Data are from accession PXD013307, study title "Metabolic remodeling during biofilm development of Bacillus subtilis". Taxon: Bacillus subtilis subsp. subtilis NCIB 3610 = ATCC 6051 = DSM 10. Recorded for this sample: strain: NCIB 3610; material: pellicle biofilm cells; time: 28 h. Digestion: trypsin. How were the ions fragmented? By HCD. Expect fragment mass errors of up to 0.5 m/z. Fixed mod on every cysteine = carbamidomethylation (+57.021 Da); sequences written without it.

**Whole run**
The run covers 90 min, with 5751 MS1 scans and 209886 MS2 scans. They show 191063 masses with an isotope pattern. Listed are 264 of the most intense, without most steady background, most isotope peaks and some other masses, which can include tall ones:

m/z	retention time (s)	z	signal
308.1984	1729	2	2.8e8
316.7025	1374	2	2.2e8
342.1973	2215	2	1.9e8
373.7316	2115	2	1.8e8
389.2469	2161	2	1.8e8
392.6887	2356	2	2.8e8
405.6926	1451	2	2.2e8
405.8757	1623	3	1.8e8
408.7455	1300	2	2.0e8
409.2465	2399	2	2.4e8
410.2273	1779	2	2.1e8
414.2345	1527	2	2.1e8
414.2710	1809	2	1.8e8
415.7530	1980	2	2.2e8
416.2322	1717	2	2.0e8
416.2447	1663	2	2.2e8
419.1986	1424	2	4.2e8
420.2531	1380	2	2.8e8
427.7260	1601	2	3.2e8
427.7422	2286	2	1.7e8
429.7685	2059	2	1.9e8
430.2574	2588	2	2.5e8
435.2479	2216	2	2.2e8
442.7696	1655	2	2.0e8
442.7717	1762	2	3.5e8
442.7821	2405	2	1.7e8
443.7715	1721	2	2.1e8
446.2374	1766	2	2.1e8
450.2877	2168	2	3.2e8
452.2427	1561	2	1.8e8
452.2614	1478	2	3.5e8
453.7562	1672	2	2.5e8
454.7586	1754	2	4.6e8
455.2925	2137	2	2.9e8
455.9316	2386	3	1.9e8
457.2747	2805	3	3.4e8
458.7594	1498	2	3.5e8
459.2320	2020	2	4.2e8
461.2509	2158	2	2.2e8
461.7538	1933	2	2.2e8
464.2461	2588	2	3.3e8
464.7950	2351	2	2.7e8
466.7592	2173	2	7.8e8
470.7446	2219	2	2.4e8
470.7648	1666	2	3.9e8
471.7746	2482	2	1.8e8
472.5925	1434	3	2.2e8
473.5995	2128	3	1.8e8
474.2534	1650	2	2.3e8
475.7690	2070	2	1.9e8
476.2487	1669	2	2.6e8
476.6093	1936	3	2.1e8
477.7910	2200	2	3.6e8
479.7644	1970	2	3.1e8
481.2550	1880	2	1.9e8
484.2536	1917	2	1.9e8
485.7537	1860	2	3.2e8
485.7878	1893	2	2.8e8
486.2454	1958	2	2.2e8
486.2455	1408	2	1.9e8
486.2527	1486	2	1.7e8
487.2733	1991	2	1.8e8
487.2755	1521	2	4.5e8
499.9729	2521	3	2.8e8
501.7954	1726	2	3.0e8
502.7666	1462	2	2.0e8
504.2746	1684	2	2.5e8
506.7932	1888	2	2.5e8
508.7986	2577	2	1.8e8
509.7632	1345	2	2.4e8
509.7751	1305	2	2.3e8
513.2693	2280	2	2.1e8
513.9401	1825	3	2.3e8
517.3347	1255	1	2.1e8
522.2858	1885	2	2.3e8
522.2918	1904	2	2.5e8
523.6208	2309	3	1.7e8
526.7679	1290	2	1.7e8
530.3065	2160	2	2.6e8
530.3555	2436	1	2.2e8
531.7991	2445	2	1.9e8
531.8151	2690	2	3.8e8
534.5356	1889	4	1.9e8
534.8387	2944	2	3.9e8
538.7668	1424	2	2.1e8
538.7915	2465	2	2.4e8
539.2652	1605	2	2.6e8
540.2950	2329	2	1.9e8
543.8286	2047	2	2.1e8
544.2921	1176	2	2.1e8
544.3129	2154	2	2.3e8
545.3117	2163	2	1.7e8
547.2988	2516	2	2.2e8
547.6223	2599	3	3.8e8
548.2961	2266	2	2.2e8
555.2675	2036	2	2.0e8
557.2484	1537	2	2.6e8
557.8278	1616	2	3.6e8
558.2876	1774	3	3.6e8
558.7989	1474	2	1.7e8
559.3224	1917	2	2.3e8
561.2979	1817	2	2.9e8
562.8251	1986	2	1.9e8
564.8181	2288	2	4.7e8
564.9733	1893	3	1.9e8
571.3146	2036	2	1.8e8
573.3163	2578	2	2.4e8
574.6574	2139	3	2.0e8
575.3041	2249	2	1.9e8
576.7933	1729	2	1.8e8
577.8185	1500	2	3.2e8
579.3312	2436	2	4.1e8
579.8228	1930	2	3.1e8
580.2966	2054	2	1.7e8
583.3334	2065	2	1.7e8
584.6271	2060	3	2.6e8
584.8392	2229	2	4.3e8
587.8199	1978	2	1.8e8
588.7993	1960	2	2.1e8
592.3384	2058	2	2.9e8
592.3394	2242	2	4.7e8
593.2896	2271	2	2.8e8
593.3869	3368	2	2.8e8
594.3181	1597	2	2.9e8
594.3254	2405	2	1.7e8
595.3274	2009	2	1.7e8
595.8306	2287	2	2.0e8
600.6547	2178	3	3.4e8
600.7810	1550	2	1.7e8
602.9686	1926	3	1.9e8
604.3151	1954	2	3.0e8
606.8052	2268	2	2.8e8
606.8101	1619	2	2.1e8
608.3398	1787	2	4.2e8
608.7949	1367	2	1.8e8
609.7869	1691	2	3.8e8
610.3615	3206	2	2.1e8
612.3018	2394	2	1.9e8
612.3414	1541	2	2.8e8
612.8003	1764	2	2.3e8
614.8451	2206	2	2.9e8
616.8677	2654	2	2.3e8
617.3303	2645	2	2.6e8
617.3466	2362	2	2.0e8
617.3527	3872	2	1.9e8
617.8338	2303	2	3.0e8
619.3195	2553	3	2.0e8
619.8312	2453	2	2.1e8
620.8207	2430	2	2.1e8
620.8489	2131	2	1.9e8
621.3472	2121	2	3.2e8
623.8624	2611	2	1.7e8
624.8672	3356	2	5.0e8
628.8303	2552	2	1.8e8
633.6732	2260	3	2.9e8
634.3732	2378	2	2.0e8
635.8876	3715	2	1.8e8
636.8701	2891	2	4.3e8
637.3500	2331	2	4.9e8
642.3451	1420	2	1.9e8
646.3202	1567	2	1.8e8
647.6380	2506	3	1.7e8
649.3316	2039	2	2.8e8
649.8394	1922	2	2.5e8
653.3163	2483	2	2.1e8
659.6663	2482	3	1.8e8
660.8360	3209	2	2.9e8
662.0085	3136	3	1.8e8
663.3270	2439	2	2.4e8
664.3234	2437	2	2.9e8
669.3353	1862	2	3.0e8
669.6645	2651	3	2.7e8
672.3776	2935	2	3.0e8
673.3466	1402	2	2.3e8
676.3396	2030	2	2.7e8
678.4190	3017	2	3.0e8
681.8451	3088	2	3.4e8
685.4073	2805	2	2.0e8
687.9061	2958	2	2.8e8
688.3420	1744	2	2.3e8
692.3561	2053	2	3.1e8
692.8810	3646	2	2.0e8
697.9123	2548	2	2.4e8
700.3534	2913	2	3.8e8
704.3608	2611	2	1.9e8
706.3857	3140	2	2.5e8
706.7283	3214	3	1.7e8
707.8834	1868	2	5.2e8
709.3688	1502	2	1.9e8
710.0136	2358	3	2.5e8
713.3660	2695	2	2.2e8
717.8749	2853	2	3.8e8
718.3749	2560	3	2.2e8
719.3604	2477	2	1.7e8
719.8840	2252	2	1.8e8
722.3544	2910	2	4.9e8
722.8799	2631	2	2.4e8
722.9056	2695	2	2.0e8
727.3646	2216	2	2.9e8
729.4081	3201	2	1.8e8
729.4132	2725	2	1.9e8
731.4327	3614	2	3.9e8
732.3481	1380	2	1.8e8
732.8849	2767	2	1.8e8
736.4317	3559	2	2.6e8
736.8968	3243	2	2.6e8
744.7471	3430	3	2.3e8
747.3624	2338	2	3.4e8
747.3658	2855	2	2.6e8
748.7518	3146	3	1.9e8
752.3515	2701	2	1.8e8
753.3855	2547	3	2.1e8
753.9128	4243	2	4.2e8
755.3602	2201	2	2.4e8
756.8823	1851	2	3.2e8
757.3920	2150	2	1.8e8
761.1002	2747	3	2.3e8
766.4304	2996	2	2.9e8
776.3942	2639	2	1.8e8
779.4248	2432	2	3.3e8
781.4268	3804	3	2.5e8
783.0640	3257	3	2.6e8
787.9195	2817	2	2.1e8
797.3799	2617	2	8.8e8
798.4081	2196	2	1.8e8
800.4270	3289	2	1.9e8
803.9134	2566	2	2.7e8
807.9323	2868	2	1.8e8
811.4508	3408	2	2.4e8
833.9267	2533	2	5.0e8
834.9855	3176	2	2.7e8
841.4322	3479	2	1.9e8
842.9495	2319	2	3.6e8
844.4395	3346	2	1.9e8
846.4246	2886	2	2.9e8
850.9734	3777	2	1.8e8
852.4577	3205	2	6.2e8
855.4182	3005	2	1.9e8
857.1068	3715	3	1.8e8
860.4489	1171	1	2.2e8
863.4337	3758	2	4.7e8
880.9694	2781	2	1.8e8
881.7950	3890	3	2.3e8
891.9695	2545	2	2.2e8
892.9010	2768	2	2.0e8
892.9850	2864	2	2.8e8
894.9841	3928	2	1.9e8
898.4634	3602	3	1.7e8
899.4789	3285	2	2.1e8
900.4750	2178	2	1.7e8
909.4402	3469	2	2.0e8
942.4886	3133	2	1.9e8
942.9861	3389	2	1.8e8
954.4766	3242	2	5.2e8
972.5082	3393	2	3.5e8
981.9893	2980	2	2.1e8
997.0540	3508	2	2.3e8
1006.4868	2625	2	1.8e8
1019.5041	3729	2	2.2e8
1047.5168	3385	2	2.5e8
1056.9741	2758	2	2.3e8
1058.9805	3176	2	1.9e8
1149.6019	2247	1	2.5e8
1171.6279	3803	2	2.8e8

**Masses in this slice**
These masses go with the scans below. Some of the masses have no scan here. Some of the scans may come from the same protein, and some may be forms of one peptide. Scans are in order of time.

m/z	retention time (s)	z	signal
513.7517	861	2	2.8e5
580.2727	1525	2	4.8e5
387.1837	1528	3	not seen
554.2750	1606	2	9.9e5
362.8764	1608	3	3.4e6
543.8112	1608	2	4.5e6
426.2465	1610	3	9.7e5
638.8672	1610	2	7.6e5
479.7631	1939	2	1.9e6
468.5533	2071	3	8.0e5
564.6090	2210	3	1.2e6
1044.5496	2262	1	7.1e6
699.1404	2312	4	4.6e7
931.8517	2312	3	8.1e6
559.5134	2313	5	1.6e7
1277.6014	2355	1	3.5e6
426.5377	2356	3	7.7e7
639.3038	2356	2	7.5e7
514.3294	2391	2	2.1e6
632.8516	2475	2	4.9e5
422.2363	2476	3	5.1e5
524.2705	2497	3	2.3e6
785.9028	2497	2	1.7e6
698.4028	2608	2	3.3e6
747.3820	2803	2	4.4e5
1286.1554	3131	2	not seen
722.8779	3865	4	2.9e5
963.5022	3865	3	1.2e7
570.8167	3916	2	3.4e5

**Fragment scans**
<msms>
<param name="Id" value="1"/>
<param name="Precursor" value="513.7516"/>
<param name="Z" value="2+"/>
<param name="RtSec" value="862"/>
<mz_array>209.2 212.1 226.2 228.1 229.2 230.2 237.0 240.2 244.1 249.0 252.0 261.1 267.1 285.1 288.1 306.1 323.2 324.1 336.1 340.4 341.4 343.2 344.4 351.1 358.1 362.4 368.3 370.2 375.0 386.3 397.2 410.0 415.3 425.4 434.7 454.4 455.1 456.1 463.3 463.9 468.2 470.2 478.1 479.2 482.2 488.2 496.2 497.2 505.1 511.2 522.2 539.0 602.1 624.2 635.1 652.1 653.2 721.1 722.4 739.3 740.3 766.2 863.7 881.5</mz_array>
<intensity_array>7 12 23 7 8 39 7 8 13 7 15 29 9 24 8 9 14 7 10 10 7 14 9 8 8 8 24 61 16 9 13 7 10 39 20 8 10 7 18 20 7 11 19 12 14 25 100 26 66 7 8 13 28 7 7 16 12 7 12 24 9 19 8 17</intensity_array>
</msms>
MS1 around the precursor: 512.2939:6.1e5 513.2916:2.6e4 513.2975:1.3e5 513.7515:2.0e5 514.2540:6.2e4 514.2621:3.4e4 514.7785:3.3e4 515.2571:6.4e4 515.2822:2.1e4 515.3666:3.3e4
Fragment annotation:
261.1  y2
375.0  y3
488.2  y4
602.1  y5
739.3  y6
370.2  y6²⁺
434.7  y7²⁺
463.3  y8²⁺
288.1  b3
539.0  b5
652.1  b6
766.2  b7
358.1  y3-NH3
635.1  b6-NH3
624.2  a6
505.1  p-H2O²⁺
740.3  y6 iso1
Top hit: TGEHNLNNK
Posterior probability: 99%
Protein: Minor teichoic acid biosynthesis protein GgaB (ggaB, P46918)

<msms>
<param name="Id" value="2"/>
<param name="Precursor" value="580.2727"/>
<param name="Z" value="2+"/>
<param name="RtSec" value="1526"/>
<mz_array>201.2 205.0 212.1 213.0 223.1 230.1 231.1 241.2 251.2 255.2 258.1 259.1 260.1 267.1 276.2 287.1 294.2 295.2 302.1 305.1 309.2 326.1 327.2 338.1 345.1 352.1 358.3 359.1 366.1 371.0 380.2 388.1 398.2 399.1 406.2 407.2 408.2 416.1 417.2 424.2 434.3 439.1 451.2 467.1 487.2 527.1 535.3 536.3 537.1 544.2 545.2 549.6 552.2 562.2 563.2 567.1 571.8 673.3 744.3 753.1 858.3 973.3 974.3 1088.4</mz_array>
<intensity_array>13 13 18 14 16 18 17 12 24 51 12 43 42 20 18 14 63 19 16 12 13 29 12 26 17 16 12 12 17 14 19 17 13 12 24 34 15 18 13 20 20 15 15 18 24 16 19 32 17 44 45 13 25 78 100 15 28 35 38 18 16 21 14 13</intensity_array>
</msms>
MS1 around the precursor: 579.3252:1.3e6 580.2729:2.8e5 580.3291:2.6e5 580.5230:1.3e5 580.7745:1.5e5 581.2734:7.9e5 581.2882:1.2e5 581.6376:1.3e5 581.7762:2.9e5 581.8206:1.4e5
Fragment annotation:
294.2  y2
407.2  y3
544.2  y4
673.3  y5
744.3  y6
858.3  y7
973.3  y8
1088.4  y9
545.2  y9²⁺
302.1  b3
416.1  b4
753.1  b7
276.2  y2-H2O
388.1  a4
487.2  y8²⁺ or b5
974.3  y8 iso1
Top hit: ADDNAEHLFK
Posterior probability: 99%
Protein: Minor teichoic acid biosynthesis protein GgaB (ggaB, P46918)

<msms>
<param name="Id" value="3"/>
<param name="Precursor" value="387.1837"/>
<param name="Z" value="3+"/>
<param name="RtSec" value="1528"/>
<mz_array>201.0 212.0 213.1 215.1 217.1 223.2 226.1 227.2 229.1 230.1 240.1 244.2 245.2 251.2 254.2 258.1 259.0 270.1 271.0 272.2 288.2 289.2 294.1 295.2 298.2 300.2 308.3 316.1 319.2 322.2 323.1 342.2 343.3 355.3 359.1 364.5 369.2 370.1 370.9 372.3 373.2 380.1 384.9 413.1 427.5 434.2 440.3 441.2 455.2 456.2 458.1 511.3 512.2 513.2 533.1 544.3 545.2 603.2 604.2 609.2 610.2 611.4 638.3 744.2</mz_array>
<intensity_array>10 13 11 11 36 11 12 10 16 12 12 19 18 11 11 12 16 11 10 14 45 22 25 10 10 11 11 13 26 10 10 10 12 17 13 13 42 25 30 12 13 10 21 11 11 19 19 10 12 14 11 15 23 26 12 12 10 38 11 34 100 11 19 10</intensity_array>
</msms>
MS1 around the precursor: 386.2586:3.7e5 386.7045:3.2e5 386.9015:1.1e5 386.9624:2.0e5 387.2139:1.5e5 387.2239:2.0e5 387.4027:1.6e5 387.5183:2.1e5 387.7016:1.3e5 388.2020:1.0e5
Fragment annotation:
294.1  y2
544.3  y4
244.2  b5²⁺
Top hit: ADDNAEHLFK
Posterior probability: 70%
Protein: Minor teichoic acid biosynthesis protein GgaB (ggaB, P46918), if the peptide is right

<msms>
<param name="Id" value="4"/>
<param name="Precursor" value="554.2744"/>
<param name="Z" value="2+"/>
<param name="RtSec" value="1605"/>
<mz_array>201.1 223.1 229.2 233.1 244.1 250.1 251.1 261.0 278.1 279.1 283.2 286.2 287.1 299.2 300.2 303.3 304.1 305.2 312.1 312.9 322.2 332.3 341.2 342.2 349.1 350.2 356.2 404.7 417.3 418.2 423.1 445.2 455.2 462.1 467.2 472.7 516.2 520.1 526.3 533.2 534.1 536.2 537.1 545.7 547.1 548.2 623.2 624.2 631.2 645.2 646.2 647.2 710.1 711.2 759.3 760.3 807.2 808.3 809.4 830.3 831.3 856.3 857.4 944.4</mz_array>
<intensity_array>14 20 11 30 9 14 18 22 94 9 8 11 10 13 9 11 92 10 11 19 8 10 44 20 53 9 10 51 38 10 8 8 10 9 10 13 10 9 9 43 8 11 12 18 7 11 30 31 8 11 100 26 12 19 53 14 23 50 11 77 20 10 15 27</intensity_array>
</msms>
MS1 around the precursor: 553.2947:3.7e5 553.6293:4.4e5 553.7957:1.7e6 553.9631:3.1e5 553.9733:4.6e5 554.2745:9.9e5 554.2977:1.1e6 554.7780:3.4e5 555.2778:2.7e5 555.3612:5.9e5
Fragment annotation:
304.1  y2
533.2  y4
646.2  y5
759.3  y6
830.3  y7
944.4  y8
472.7  y8²⁺
278.1  b2
349.1  b3
516.2  y4-NH3
261.0  b2-NH3
445.2  b4-NH3
250.1  a2
547.1  a5
350.2  b3 iso1
534.1  y4 iso1
647.2  y5 iso1
760.3  y6 iso1
831.3  y7 iso1
Top hit: YNALINDER
Posterior probability: 99%
Protein: Minor teichoic acid biosynthesis protein GgaB (ggaB, P46918)

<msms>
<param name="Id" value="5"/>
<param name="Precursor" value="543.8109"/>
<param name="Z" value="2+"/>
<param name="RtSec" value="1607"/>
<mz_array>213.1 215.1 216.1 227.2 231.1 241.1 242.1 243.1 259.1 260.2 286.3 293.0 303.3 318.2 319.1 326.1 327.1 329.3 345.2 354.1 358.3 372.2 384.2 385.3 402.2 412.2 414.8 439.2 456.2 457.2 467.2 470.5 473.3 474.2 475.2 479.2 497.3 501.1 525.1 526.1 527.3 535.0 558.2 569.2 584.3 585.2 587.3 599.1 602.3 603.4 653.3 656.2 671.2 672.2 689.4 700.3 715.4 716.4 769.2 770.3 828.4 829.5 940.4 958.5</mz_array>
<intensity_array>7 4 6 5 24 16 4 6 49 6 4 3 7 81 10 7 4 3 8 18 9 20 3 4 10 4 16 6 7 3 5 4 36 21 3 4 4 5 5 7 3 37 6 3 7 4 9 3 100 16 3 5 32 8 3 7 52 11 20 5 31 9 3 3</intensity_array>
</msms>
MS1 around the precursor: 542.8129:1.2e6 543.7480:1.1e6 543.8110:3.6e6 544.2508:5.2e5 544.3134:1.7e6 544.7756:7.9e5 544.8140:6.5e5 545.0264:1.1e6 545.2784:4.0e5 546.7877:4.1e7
Fragment annotation:
303.3  y2
402.2  y3
473.3  y4
602.3  y5
715.4  y6
358.3  y6²⁺
828.4  y7
414.8  y7²⁺
479.2  y8²⁺
259.1  b2
372.2  b3
940.4  b8
456.2  y4-NH3
584.3  y5-H2O
241.1  b2-H2O
354.1  b3-H2O
467.2  b4-H2O
231.1  a2
535.0  p-H2O²⁺
603.4  y5 iso1
716.4  y6 iso1
829.5  y7 iso1
Top hit: EELIEAVRK
Posterior probability: 99%
Protein: 6-phosphogluconate dehydrogenase, NADP(+)-dependent, decarboxylating (gndA, P80859)

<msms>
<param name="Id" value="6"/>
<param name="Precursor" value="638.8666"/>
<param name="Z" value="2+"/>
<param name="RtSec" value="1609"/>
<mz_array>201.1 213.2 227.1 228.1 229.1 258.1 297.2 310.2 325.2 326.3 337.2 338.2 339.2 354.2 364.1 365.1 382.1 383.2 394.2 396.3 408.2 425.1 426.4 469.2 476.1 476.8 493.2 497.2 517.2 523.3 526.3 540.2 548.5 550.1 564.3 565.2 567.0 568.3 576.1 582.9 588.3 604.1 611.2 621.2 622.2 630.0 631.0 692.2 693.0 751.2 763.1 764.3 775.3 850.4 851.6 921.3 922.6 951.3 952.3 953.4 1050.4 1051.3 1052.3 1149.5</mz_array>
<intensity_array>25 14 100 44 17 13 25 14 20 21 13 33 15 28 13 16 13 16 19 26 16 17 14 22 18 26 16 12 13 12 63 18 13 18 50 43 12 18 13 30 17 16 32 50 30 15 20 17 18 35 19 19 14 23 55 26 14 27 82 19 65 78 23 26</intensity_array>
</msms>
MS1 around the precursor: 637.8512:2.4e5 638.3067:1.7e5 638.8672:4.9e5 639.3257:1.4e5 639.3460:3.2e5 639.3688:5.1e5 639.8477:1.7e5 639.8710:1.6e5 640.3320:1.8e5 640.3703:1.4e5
Fragment annotation:
338.2  y2
564.3  y4
692.2  y5
850.4  y7
951.3  y8
1050.4  y9
526.3  y9²⁺
227.1  b2
326.3  b3
922.6  b9-NH3
630.0  p-H2O²⁺
Top hit: LLVTSAKPEYR
Posterior probability: 99%
Protein: Minor teichoic acid biosynthesis protein GgaB (ggaB, P46918)

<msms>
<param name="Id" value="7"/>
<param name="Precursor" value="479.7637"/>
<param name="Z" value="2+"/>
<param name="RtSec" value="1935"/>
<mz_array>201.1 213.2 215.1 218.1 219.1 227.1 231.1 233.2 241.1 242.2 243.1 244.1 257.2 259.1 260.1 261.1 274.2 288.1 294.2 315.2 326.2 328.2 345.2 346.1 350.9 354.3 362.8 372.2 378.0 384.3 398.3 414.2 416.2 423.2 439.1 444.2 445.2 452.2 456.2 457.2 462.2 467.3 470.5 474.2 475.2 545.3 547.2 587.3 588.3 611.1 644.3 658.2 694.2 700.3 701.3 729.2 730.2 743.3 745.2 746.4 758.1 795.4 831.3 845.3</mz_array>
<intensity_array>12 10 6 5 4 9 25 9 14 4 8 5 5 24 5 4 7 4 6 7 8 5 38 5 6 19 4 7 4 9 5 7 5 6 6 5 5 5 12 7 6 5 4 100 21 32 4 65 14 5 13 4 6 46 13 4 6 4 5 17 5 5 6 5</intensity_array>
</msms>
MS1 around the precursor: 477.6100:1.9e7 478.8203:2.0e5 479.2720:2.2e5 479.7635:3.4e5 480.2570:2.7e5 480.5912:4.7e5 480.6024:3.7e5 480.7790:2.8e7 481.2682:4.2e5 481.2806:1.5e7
Relative to scan 5, the neutral mass is about 128.09 Da lighter. Recurring here: scan 5's b2 and b3. Moved by the same mass: that scan's y3 to 274.2 (y2 here), y4 to 345.2 (y3 here), y5 to 474.2 (y4 here), y6 to 587.3 (y5 here), y7 to 700.3 (y6 here).
Fragment annotation:
274.2  y2
345.2  y3
474.2  y4
587.3  y5
700.3  y6
259.1  b2
372.2  b3
257.2  y2-NH3
328.2  y3-NH3
456.2  y4-H2O
241.1  b2-H2O
354.3  b3-H2O
467.3  b4-H2O
231.1  a2
475.2  y4 iso1
588.3  y5 iso1
701.3  y6 iso1
Top hit: EELIEAVR
Posterior probability: 99%
Protein: 6-phosphogluconate dehydrogenase, NADP(+)-dependent, decarboxylating (gndA, P80859)

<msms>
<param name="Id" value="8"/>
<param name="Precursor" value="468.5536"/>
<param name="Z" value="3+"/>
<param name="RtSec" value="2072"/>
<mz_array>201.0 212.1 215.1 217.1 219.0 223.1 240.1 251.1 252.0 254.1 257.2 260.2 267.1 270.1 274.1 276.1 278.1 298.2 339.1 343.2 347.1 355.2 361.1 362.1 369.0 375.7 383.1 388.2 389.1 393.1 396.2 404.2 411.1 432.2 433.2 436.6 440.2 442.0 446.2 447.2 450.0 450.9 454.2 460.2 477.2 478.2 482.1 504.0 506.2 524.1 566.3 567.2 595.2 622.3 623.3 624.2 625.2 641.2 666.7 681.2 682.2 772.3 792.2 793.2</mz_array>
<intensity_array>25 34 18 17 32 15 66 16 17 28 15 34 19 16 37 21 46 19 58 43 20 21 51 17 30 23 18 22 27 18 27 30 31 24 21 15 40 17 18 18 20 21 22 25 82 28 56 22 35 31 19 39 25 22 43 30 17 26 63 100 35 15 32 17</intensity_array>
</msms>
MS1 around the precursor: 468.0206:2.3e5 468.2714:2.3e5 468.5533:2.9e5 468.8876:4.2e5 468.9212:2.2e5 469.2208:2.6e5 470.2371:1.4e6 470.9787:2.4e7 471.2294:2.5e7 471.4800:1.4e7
Fragment annotation:
278.1  y2
477.2  y4
681.2  y6
274.1  b2
361.1  b3
524.1  b4
595.2  b5
388.2  y3-H2O
389.1  y3-NH3
478.2  y4 iso1
682.2  y6 iso1
Top hit: ICSYAQGFAQMK
Posterior probability: 99%
Protein: 6-phosphogluconate dehydrogenase, NADP(+)-dependent, decarboxylating (gndA, P80859)

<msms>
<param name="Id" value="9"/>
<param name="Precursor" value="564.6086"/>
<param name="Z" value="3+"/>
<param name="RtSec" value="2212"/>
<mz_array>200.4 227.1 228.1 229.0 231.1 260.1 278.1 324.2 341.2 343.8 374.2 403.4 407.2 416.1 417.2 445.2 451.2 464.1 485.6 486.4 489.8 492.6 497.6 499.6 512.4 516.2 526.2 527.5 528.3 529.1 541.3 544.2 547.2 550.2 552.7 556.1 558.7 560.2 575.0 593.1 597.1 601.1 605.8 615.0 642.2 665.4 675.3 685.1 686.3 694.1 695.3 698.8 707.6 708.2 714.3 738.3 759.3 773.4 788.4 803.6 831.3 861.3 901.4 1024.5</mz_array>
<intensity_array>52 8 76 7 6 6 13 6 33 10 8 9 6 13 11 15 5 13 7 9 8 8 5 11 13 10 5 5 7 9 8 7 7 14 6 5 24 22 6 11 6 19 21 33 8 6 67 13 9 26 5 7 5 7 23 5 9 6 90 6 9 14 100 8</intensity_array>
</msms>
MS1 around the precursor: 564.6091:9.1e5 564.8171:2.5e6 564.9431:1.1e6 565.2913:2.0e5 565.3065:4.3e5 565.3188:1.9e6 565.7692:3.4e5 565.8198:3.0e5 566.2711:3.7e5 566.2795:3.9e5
Fragment annotation:
278.1  y2
464.1  y3
593.1  y4
694.1  y5
831.3  y6
416.1  y6²⁺
489.8  y7²⁺
738.3  y11²⁺
544.2  b4
601.1  b5
714.3  b6
861.3  b7
499.6  b8²⁺
550.2  b9²⁺
615.0  b10²⁺
773.4  b12²⁺
260.1  y2-H2O
407.2  y6-H2O²⁺
526.2  b4-H2O
541.3  b9-H2O²⁺
605.8  b10-H2O²⁺
698.8  b11-H2O²⁺
516.2  a4 or b12³⁺
558.7  p-H2O³⁺
695.3  y5 iso1
Top hit: TDK[+70.0419]EGIFHTEWMK
Posterior probability: 75%
Protein: 6-phosphogluconate dehydrogenase, NADP(+)-dependent, decarboxylating (gndA, P80859), if the peptide is right

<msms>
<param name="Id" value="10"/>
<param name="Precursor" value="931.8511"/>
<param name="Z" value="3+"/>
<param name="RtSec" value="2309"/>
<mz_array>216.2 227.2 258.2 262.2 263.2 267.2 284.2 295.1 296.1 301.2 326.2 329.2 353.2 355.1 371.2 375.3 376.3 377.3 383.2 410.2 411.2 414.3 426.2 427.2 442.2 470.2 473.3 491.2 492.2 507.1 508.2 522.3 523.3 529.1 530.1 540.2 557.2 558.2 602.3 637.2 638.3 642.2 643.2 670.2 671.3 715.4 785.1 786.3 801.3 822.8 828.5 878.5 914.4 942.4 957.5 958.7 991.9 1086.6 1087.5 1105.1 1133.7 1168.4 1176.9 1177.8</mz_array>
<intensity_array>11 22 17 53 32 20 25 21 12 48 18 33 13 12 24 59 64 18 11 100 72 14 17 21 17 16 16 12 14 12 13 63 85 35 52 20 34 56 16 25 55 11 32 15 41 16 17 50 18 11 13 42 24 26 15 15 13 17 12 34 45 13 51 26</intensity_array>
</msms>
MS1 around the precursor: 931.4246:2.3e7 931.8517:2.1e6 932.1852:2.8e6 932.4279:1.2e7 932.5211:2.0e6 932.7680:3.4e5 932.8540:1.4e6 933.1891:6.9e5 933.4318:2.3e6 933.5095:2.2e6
Compared with scan 5, this peptide measures about 1706.92 Da heavier. Shared peaks include that scan's y4, y5, y6 and y7.
Fragment annotation:
473.3  y4
602.3  y5
715.4  y6
828.5  y7
957.5  y8
1086.6  y9
942.4  y16²⁺
991.9  y17²⁺
1176.9  y21²⁺
785.1  y21³⁺
822.8  y22³⁺
216.2  b3
329.2  b4
442.2  b5
414.3  a5
1087.5  y9 iso1
Top hit: ASGLLSGPEVKPVTENKEELIEAVRK
Posterior probability: 90%
Protein: 6-phosphogluconate dehydrogenase, NADP(+)-dependent, decarboxylating (gndA, P80859)

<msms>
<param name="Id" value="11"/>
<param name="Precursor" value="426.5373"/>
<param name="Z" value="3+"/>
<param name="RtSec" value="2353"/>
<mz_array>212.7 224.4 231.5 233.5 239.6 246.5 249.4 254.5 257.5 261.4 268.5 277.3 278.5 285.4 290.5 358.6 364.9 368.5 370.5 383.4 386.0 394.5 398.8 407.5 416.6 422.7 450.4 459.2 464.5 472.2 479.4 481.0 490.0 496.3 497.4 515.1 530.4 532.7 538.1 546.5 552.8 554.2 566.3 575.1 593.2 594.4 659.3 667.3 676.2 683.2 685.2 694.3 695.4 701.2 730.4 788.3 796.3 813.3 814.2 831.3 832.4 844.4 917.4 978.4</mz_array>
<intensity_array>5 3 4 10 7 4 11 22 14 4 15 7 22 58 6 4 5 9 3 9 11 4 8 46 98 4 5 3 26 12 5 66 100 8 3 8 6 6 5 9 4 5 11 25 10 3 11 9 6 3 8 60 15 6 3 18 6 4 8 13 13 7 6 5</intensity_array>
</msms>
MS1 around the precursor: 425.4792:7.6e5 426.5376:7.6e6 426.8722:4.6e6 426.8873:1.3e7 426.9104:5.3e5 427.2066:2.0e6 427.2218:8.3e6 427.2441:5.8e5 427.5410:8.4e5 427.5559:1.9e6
Fragment annotation:
464.5  y3
593.2  y4
694.3  y5
831.3  y6
416.6  y6²⁺
978.4  y7
490.0  y7²⁺
546.5  y8²⁺
575.1  y9²⁺
685.2  b6
814.2  b7
481.0  y7-H2O²⁺
667.3  b6-H2O
398.8  b7-H2O²⁺
594.4  y4 iso1
695.4  y5 iso1
Top hit: EGIFHTEWMK
Posterior probability: 99%
Protein: 6-phosphogluconate dehydrogenase, NADP(+)-dependent, decarboxylating (gndA, P80859)

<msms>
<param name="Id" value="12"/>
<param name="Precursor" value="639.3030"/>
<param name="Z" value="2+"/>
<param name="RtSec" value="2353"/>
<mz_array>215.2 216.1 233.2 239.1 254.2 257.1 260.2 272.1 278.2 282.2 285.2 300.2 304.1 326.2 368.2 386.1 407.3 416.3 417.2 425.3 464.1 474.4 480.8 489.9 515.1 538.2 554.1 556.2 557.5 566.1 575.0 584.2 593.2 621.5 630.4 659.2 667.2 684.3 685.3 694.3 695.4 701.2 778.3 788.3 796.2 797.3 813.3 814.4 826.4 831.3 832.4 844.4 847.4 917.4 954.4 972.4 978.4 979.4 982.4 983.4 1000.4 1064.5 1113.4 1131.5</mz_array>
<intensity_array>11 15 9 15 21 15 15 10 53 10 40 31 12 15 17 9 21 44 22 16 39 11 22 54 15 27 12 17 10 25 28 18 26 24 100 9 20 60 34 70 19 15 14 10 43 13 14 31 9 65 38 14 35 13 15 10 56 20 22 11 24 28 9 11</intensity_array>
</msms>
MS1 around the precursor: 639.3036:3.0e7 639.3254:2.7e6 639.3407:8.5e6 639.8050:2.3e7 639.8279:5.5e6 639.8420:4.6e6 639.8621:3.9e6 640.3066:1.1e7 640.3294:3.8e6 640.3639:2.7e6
Same neutral mass as scan 11, in a different charge state and at about the same time. The peaks in common include scan 11's y3, y4, y5, y6, y6²⁺, y7, y7²⁺ and y9²⁺.
Fragment annotation:
278.2  y2
464.1  y3
593.2  y4
694.3  y5
831.3  y6
416.3  y6²⁺
978.4  y7
489.9  y7²⁺
575.0  y9²⁺
300.2  b3
584.2  b5
814.4  b7
1000.4  b8
1131.5  b9
260.2  y2-H2O
813.3  y6-H2O
282.2  b3-H2O
982.4  b8-H2O
1113.4  b9-H2O
272.1  a3
972.4  a8
630.4  p-H2O²⁺
695.4  y5 iso1
832.4  y6 iso1
979.4  y7 iso1
983.4  b8-H2O iso1
Top hit: EGIFHTEWMK
Posterior probability: 99%
Protein: 6-phosphogluconate dehydrogenase, NADP(+)-dependent, decarboxylating (gndA, P80859)

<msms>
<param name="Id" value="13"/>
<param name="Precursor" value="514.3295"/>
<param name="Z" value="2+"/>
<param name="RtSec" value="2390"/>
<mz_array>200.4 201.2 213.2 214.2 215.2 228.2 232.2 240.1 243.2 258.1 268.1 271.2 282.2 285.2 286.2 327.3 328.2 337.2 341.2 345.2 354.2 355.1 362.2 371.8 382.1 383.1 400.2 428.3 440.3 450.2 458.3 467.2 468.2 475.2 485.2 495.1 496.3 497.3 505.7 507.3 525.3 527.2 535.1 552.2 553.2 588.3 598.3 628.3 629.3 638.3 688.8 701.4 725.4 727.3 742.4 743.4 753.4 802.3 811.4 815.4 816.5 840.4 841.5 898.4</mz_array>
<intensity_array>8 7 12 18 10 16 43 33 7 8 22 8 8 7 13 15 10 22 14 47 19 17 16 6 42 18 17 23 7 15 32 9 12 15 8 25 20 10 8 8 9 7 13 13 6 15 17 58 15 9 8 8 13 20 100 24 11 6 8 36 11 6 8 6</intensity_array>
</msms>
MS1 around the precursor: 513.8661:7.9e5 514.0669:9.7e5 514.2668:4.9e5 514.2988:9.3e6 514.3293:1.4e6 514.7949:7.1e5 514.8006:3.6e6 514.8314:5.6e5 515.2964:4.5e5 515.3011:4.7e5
Fragment annotation:
362.2  y3
475.2  y4
588.3  y5
701.4  y6
815.4  y7
213.2  b2
327.3  b3
440.3  b4
753.4  b7
258.1  y2-NH3
816.5  y7 iso1
Top hit: LVNLIISQK
Posterior probability: 99%
Protein: Minor teichoic acid biosynthesis protein GgaB (ggaB, P46918)

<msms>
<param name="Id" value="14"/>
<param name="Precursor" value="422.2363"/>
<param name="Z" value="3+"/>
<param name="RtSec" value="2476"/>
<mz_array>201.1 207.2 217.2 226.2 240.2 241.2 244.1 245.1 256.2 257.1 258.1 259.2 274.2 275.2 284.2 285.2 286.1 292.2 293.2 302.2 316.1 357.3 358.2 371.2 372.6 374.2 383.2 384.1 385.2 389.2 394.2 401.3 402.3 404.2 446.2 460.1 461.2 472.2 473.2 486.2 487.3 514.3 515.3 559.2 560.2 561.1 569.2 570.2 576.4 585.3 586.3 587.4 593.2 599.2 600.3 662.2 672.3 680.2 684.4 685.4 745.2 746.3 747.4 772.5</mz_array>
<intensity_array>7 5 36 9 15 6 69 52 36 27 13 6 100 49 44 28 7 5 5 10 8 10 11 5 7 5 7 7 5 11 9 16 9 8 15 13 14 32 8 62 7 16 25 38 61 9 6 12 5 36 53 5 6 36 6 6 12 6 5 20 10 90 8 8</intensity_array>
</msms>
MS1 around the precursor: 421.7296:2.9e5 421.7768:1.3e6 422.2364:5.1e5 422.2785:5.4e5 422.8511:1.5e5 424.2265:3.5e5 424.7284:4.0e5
Fragment annotation:
244.1  y2
357.3  y3
472.2  y4
585.3  y5
293.2  y5²⁺
672.3  y6
292.2  b2
389.2  b3
446.2  b4
593.2  b5
680.2  b6
560.2  b10²⁺
226.2  y2-H2O
274.2  b2-H2O
371.2  b3-H2O
473.2  y4 iso1
Top hit: KYPGFSIDIPK
Posterior probability: 99%
Protein: Minor teichoic acid biosynthesis protein GgaB (ggaB, P46918)

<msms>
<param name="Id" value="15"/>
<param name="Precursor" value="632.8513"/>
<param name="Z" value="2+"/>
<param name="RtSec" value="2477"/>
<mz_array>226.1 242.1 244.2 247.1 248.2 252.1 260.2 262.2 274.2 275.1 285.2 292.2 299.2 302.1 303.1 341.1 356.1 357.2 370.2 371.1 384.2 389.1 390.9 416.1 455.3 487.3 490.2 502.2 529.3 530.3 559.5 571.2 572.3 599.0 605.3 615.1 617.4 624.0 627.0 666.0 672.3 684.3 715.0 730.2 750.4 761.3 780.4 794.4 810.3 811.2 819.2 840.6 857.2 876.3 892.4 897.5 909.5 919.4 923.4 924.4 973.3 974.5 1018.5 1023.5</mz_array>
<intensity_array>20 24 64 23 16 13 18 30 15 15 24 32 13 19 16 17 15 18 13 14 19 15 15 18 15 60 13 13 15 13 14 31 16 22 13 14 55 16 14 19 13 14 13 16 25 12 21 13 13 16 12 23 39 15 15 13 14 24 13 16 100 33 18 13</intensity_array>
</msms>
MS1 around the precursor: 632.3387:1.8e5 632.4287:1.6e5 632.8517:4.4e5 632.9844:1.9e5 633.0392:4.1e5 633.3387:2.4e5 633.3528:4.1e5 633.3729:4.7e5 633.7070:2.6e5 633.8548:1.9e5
Same neutral mass as scan 14, in a different charge state and at about the same time. Recurring here: that scan's b2, b3, y2, y3 and y6.
Fragment annotation:
244.2  y2
357.2  y3
672.3  y6
876.3  y8
973.3  y9
487.3  y9²⁺
292.2  b2
389.1  b3
226.1  y2-H2O
274.2  b2-H2O
275.1  b2-NH3
371.1  b3-H2O
624.0  p-H2O²⁺
974.5  y9 iso1
Top hit: KYPGFSIDIPK
Posterior probability: 99%
Protein: Minor teichoic acid biosynthesis protein GgaB (ggaB, P46918)

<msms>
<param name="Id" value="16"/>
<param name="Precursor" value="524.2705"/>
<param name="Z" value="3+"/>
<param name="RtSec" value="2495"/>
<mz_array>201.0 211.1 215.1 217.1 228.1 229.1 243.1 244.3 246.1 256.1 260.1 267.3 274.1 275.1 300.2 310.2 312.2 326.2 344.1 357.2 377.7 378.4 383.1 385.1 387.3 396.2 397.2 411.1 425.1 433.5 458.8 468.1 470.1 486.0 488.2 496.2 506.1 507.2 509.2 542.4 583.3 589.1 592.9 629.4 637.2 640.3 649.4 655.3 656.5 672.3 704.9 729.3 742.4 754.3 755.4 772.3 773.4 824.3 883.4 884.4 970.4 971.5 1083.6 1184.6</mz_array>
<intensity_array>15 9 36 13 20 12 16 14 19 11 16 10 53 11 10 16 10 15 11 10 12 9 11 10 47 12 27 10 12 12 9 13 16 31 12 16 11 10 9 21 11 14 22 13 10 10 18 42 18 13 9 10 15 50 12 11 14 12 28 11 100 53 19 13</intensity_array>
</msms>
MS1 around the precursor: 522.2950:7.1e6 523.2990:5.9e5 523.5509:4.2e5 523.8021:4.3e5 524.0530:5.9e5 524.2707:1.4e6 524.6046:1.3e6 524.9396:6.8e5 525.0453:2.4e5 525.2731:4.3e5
Fragment annotation:
260.1  y2
397.2  y3
655.3  y5
754.3  y6
377.7  y6²⁺
883.4  y7
970.4  y8
486.0  y8²⁺
1083.6  y9
542.4  y9²⁺
1184.6  y10
592.9  y10²⁺
649.4  y11²⁺
742.4  y13²⁺
274.1  b3
387.3  b4
488.2  b5
458.8  b9²⁺
243.1  y2-NH3
509.2  y4-NH3
256.1  b3-H2O
583.3  b6-H2O
246.1  a3
755.4  y6 iso1
884.4  y7 iso1
971.5  y8 iso1
Top hit: SGELTISEVEEHLK
Posterior probability: 99%
Protein: Polyketide synthase N (pksN, U5U9S3)

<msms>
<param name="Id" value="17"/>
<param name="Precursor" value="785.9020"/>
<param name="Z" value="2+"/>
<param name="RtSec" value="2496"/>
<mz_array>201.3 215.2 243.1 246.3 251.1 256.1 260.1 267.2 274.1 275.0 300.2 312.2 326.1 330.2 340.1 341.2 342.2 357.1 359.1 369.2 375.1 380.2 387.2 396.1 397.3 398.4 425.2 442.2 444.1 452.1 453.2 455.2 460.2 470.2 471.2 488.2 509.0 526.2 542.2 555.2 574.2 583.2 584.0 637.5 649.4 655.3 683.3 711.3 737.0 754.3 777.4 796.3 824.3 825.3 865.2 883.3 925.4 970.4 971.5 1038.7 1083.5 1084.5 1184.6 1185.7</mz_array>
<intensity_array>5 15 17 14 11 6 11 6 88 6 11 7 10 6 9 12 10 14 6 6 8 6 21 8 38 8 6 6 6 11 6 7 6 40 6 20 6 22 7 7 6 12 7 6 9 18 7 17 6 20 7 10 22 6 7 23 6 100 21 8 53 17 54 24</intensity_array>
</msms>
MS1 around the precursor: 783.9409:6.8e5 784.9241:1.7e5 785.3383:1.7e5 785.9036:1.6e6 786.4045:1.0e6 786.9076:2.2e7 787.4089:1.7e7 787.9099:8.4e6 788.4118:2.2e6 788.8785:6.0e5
Same neutral mass as scan 16, in a different charge state and at about the same time. The peaks in common include that scan's y5, y6, y7, y8, y9, y9²⁺, y10 and y11²⁺.
Fragment annotation:
260.1  y2
397.3  y3
526.2  y4
655.3  y5
754.3  y6
883.3  y7
442.2  y7²⁺
970.4  y8
1083.5  y9
542.2  y9²⁺
1184.6  y10
649.4  y11²⁺
274.1  b3
387.2  b4
488.2  b5
243.1  y2-NH3
380.2  y3-NH3
256.1  b3-H2O
369.2  b4-H2O
470.2  b5-H2O
583.2  b6-H2O
359.1  a4
460.2  a5
398.4  y3 iso1
471.2  b5-H2O iso1
971.5  y8 iso1
1084.5  y9 iso1
1185.7  y10 iso1
Top hit: SGELTISEVEEHLK
Posterior probability: 99%
Protein: Polyketide synthase N (pksN, U5U9S3)

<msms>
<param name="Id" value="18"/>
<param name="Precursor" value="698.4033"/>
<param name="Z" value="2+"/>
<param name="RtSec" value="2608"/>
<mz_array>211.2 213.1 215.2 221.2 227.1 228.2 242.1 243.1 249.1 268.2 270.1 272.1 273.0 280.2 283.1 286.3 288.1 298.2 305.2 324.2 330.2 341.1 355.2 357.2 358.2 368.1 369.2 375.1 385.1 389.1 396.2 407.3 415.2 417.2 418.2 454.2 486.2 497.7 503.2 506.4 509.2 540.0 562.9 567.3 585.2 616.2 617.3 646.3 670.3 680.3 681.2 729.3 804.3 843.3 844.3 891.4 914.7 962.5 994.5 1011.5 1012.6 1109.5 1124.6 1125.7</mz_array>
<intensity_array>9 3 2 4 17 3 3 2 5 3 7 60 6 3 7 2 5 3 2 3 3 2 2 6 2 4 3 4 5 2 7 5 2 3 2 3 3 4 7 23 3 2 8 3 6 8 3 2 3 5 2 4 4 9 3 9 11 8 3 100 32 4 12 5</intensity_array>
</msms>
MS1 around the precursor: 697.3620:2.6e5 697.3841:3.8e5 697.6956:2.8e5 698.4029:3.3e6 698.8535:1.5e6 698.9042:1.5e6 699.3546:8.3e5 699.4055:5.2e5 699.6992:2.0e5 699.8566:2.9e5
Fragment annotation:
375.1  y3
503.2  y4
616.2  y5
843.3  y7
1011.5  y9
506.4  y9²⁺
1124.6  y10
272.1  b3
385.1  b4
486.2  y4-NH3
994.5  y9-NH3
454.2  a5
617.3  y5 iso1
844.3  y7 iso1
1012.6  y9 iso1
1125.7  y10 iso1
Top hit: TAVLPANLIQAQ[+0.9840]R
Posterior probability: 90%
Other contenders: TAVLPANLIQ[+0.9840]AQR [5%]
The site of the modification is ambiguous.
Protein: 6-phosphogluconate dehydrogenase, NADP(+)-dependent, decarboxylating (gndA, P80859)

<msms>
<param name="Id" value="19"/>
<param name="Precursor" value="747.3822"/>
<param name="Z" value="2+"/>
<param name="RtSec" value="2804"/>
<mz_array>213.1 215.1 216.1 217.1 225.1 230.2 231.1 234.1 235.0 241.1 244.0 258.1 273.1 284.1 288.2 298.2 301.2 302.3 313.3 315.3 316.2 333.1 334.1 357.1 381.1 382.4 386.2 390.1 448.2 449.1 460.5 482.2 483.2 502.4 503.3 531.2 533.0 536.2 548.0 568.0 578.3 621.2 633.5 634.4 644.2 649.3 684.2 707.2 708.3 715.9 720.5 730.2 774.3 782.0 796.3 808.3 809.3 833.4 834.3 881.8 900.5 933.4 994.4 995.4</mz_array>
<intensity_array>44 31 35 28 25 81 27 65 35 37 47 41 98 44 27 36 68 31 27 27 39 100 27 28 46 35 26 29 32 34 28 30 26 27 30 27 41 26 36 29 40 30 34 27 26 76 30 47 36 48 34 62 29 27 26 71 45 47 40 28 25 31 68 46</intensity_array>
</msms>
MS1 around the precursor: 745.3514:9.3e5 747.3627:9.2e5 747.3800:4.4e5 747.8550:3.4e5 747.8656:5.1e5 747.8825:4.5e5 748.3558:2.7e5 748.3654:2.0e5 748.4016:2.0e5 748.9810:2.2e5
Fragment annotation:
234.1  y2
381.1  y3
482.2  y4
708.3  y6
301.2  b2
448.2  b3
273.1  a2
Top hit: NWFNHSLITFSK
Posterior probability: 99%
Protein: Minor teichoic acid biosynthesis protein GgaB (ggaB, P46918)

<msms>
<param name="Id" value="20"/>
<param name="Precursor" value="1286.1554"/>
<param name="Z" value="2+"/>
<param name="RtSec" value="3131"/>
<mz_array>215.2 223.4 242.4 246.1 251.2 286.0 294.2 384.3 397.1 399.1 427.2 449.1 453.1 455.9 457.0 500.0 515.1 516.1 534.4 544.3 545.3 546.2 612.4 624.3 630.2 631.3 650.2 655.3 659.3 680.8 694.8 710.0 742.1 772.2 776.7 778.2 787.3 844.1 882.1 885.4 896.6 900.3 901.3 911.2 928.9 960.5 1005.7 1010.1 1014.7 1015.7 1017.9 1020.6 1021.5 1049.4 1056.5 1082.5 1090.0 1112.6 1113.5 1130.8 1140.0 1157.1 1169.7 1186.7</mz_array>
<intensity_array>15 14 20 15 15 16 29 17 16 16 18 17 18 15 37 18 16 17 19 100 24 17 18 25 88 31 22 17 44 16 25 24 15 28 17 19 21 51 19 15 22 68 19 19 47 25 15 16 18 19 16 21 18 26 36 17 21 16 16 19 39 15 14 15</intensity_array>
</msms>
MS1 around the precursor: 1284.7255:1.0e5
Fragment annotation:
294.2  y2
457.0  y3
544.3  y4
659.3  y5
772.2  y6
885.4  y7
1112.6  y9
242.4  b2
844.1  b14²⁺
900.3  b15²⁺
1140.0  b19²⁺
545.3  y4 iso1
Top hit: IKEAYDREPELDNLLLDSYFK
Posterior probability: 99%
Protein: 6-phosphogluconate dehydrogenase, NADP(+)-dependent, decarboxylating (gndA, P80859)

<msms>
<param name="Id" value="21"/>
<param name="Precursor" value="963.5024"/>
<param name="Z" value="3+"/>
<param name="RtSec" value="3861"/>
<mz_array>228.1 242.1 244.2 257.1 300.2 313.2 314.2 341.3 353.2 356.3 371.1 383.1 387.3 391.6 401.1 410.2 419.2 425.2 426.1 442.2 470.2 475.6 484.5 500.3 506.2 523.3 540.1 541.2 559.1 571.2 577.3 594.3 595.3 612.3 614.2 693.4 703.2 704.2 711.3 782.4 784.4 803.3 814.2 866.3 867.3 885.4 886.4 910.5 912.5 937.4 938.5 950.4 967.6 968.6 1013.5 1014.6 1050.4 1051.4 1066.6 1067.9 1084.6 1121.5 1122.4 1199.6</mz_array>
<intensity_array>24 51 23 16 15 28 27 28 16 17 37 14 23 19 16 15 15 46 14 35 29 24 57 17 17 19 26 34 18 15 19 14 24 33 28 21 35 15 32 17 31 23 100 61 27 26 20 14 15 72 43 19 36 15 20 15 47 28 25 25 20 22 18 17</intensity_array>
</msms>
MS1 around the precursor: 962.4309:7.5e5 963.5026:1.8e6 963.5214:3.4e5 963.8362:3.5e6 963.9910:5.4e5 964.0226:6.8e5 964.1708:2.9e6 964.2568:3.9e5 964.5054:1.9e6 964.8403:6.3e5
Fragment annotation:
425.2  y3
540.1  y4
703.2  y5
866.3  y6
937.4  y7
1050.4  y8
1121.5  y9
814.2  y14²⁺
228.1  b2
341.3  b3
541.2  b5
612.3  b6
711.3  b7
782.4  b8
910.5  b9
967.6  b10
1066.6  b11
410.2  b4-H2O
594.3  b6-H2O
595.3  b6-NH3
693.4  b7-H2O
950.4  b10-NH3
1084.6  b22-H2O²⁺
313.2  a3
523.3  b5-H2O or y4-NH3
426.1  y3 iso1
704.2  y5 iso1
867.3  y6 iso1
938.5  y7 iso1
968.6  b10 iso1
1051.4  y8 iso1
1122.4  y9 iso1
Top hit: QVISLAVAQGVPVPSFSSALAYYDSYR
Posterior probability: 99%
Protein: 6-phosphogluconate dehydrogenase, NADP(+)-dependent, decarboxylating (gndA, P80859)

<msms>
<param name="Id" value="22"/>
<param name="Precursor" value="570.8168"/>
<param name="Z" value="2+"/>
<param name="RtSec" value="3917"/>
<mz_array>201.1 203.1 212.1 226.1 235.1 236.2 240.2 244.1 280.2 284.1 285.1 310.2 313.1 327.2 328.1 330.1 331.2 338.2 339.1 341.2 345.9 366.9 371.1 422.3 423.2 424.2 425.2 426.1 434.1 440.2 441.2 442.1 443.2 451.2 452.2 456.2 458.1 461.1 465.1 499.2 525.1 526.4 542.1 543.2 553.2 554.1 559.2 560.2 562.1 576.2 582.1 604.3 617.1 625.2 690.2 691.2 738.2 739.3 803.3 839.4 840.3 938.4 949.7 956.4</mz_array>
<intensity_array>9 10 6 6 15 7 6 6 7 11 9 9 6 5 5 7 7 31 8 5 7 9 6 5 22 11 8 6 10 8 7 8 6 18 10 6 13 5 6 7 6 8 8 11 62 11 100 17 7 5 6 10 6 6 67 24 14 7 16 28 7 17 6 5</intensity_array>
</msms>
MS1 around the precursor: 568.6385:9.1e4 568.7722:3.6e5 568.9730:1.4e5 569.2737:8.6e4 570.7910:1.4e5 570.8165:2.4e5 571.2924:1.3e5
Fragment annotation:
559.2  y4
280.2  y4²⁺
690.2  y5
803.3  y6
338.2  b3
451.2  b4
542.1  y4-NH3
434.1  b4-NH3
310.2  a3
423.2  a4
560.2  y4 iso1
691.2  y5 iso1
Top hit: [-17.0265]-QLLIMPTWR
Posterior probability: 90%
Protein: Minor teichoic acid biosynthesis protein GgaB (ggaB, P46918)

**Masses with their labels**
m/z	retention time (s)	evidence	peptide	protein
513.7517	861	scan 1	TGEHNLNNK	ggaB
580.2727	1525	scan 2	ADDNAEHLFK	ggaB
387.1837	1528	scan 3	ADDNAEHLFK (uncertain)	ggaB, if the peptide is right
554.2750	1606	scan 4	YNALINDER	ggaB
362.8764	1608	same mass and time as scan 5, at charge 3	EELIEAVRK	gndA
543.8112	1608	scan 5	EELIEAVRK	gndA
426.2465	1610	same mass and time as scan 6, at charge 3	LLVTSAKPEYR	ggaB
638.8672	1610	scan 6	LLVTSAKPEYR	ggaB
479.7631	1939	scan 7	EELIEAVR	gndA
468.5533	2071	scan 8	ICSYAQGFAQMK	gndA
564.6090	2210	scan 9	TDK[+70.0419]EGIFHTEWMK (uncertain)	gndA, if the peptide is right
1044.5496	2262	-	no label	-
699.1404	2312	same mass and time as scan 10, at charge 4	ASGLLSGPEVKPVTENKEELIEAVRK	gndA
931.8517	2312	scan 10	ASGLLSGPEVKPVTENKEELIEAVRK	gndA
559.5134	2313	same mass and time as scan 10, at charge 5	ASGLLSGPEVKPVTENKEELIEAVRK	gndA
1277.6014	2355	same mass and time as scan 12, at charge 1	EGIFHTEWMK	gndA
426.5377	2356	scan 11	EGIFHTEWMK	gndA
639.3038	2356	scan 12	EGIFHTEWMK	gndA
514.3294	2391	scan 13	LVNLIISQK	ggaB
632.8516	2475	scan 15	KYPGFSIDIPK	ggaB
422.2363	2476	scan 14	KYPGFSIDIPK	ggaB
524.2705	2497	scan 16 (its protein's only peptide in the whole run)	SGELTISEVEEHLK	pksN (rests on one peptide)
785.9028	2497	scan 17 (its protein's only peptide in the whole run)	SGELTISEVEEHLK	pksN (rests on one peptide)
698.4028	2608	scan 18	TAVLPANLIQAQ[+0.9840]R (site uncertain)	gndA
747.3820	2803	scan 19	NWFNHSLITFSK	ggaB
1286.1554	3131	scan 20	IKEAYDREPELDNLLLDSYFK	gndA
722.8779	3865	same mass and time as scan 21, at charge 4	QVISLAVAQGVPVPSFSSALAYYDSYR	gndA
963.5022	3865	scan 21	QVISLAVAQGVPVPSFSSALAYYDSYR	gndA
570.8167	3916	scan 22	[-17.0265]-QLLIMPTWR	ggaB

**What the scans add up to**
- Scans 1, 2, 4, 6, 13, 14, 15, 19 and 22: 8 peptides of Minor teichoic acid biosynthesis protein GgaB (ggaB, P46918). These scans cover residues 136-144, 191-199, 230-241, 416-426, 547-556, 658-668, 701-709 and 738-746 of its 900 residues. Scan 3 may belong here too.
- Scans 5, 7, 8, 10, 11, 12, 18, 20 and 21: 8 peptides of 6-phosphogluconate dehydrogenase, NADP(+)-dependent, decarboxylating (gndA, P80859). These scans cover residues 299-324, 331-342, 375-395, 407-446 and 460-469 of its 469 residues. Scan 9 may belong here too.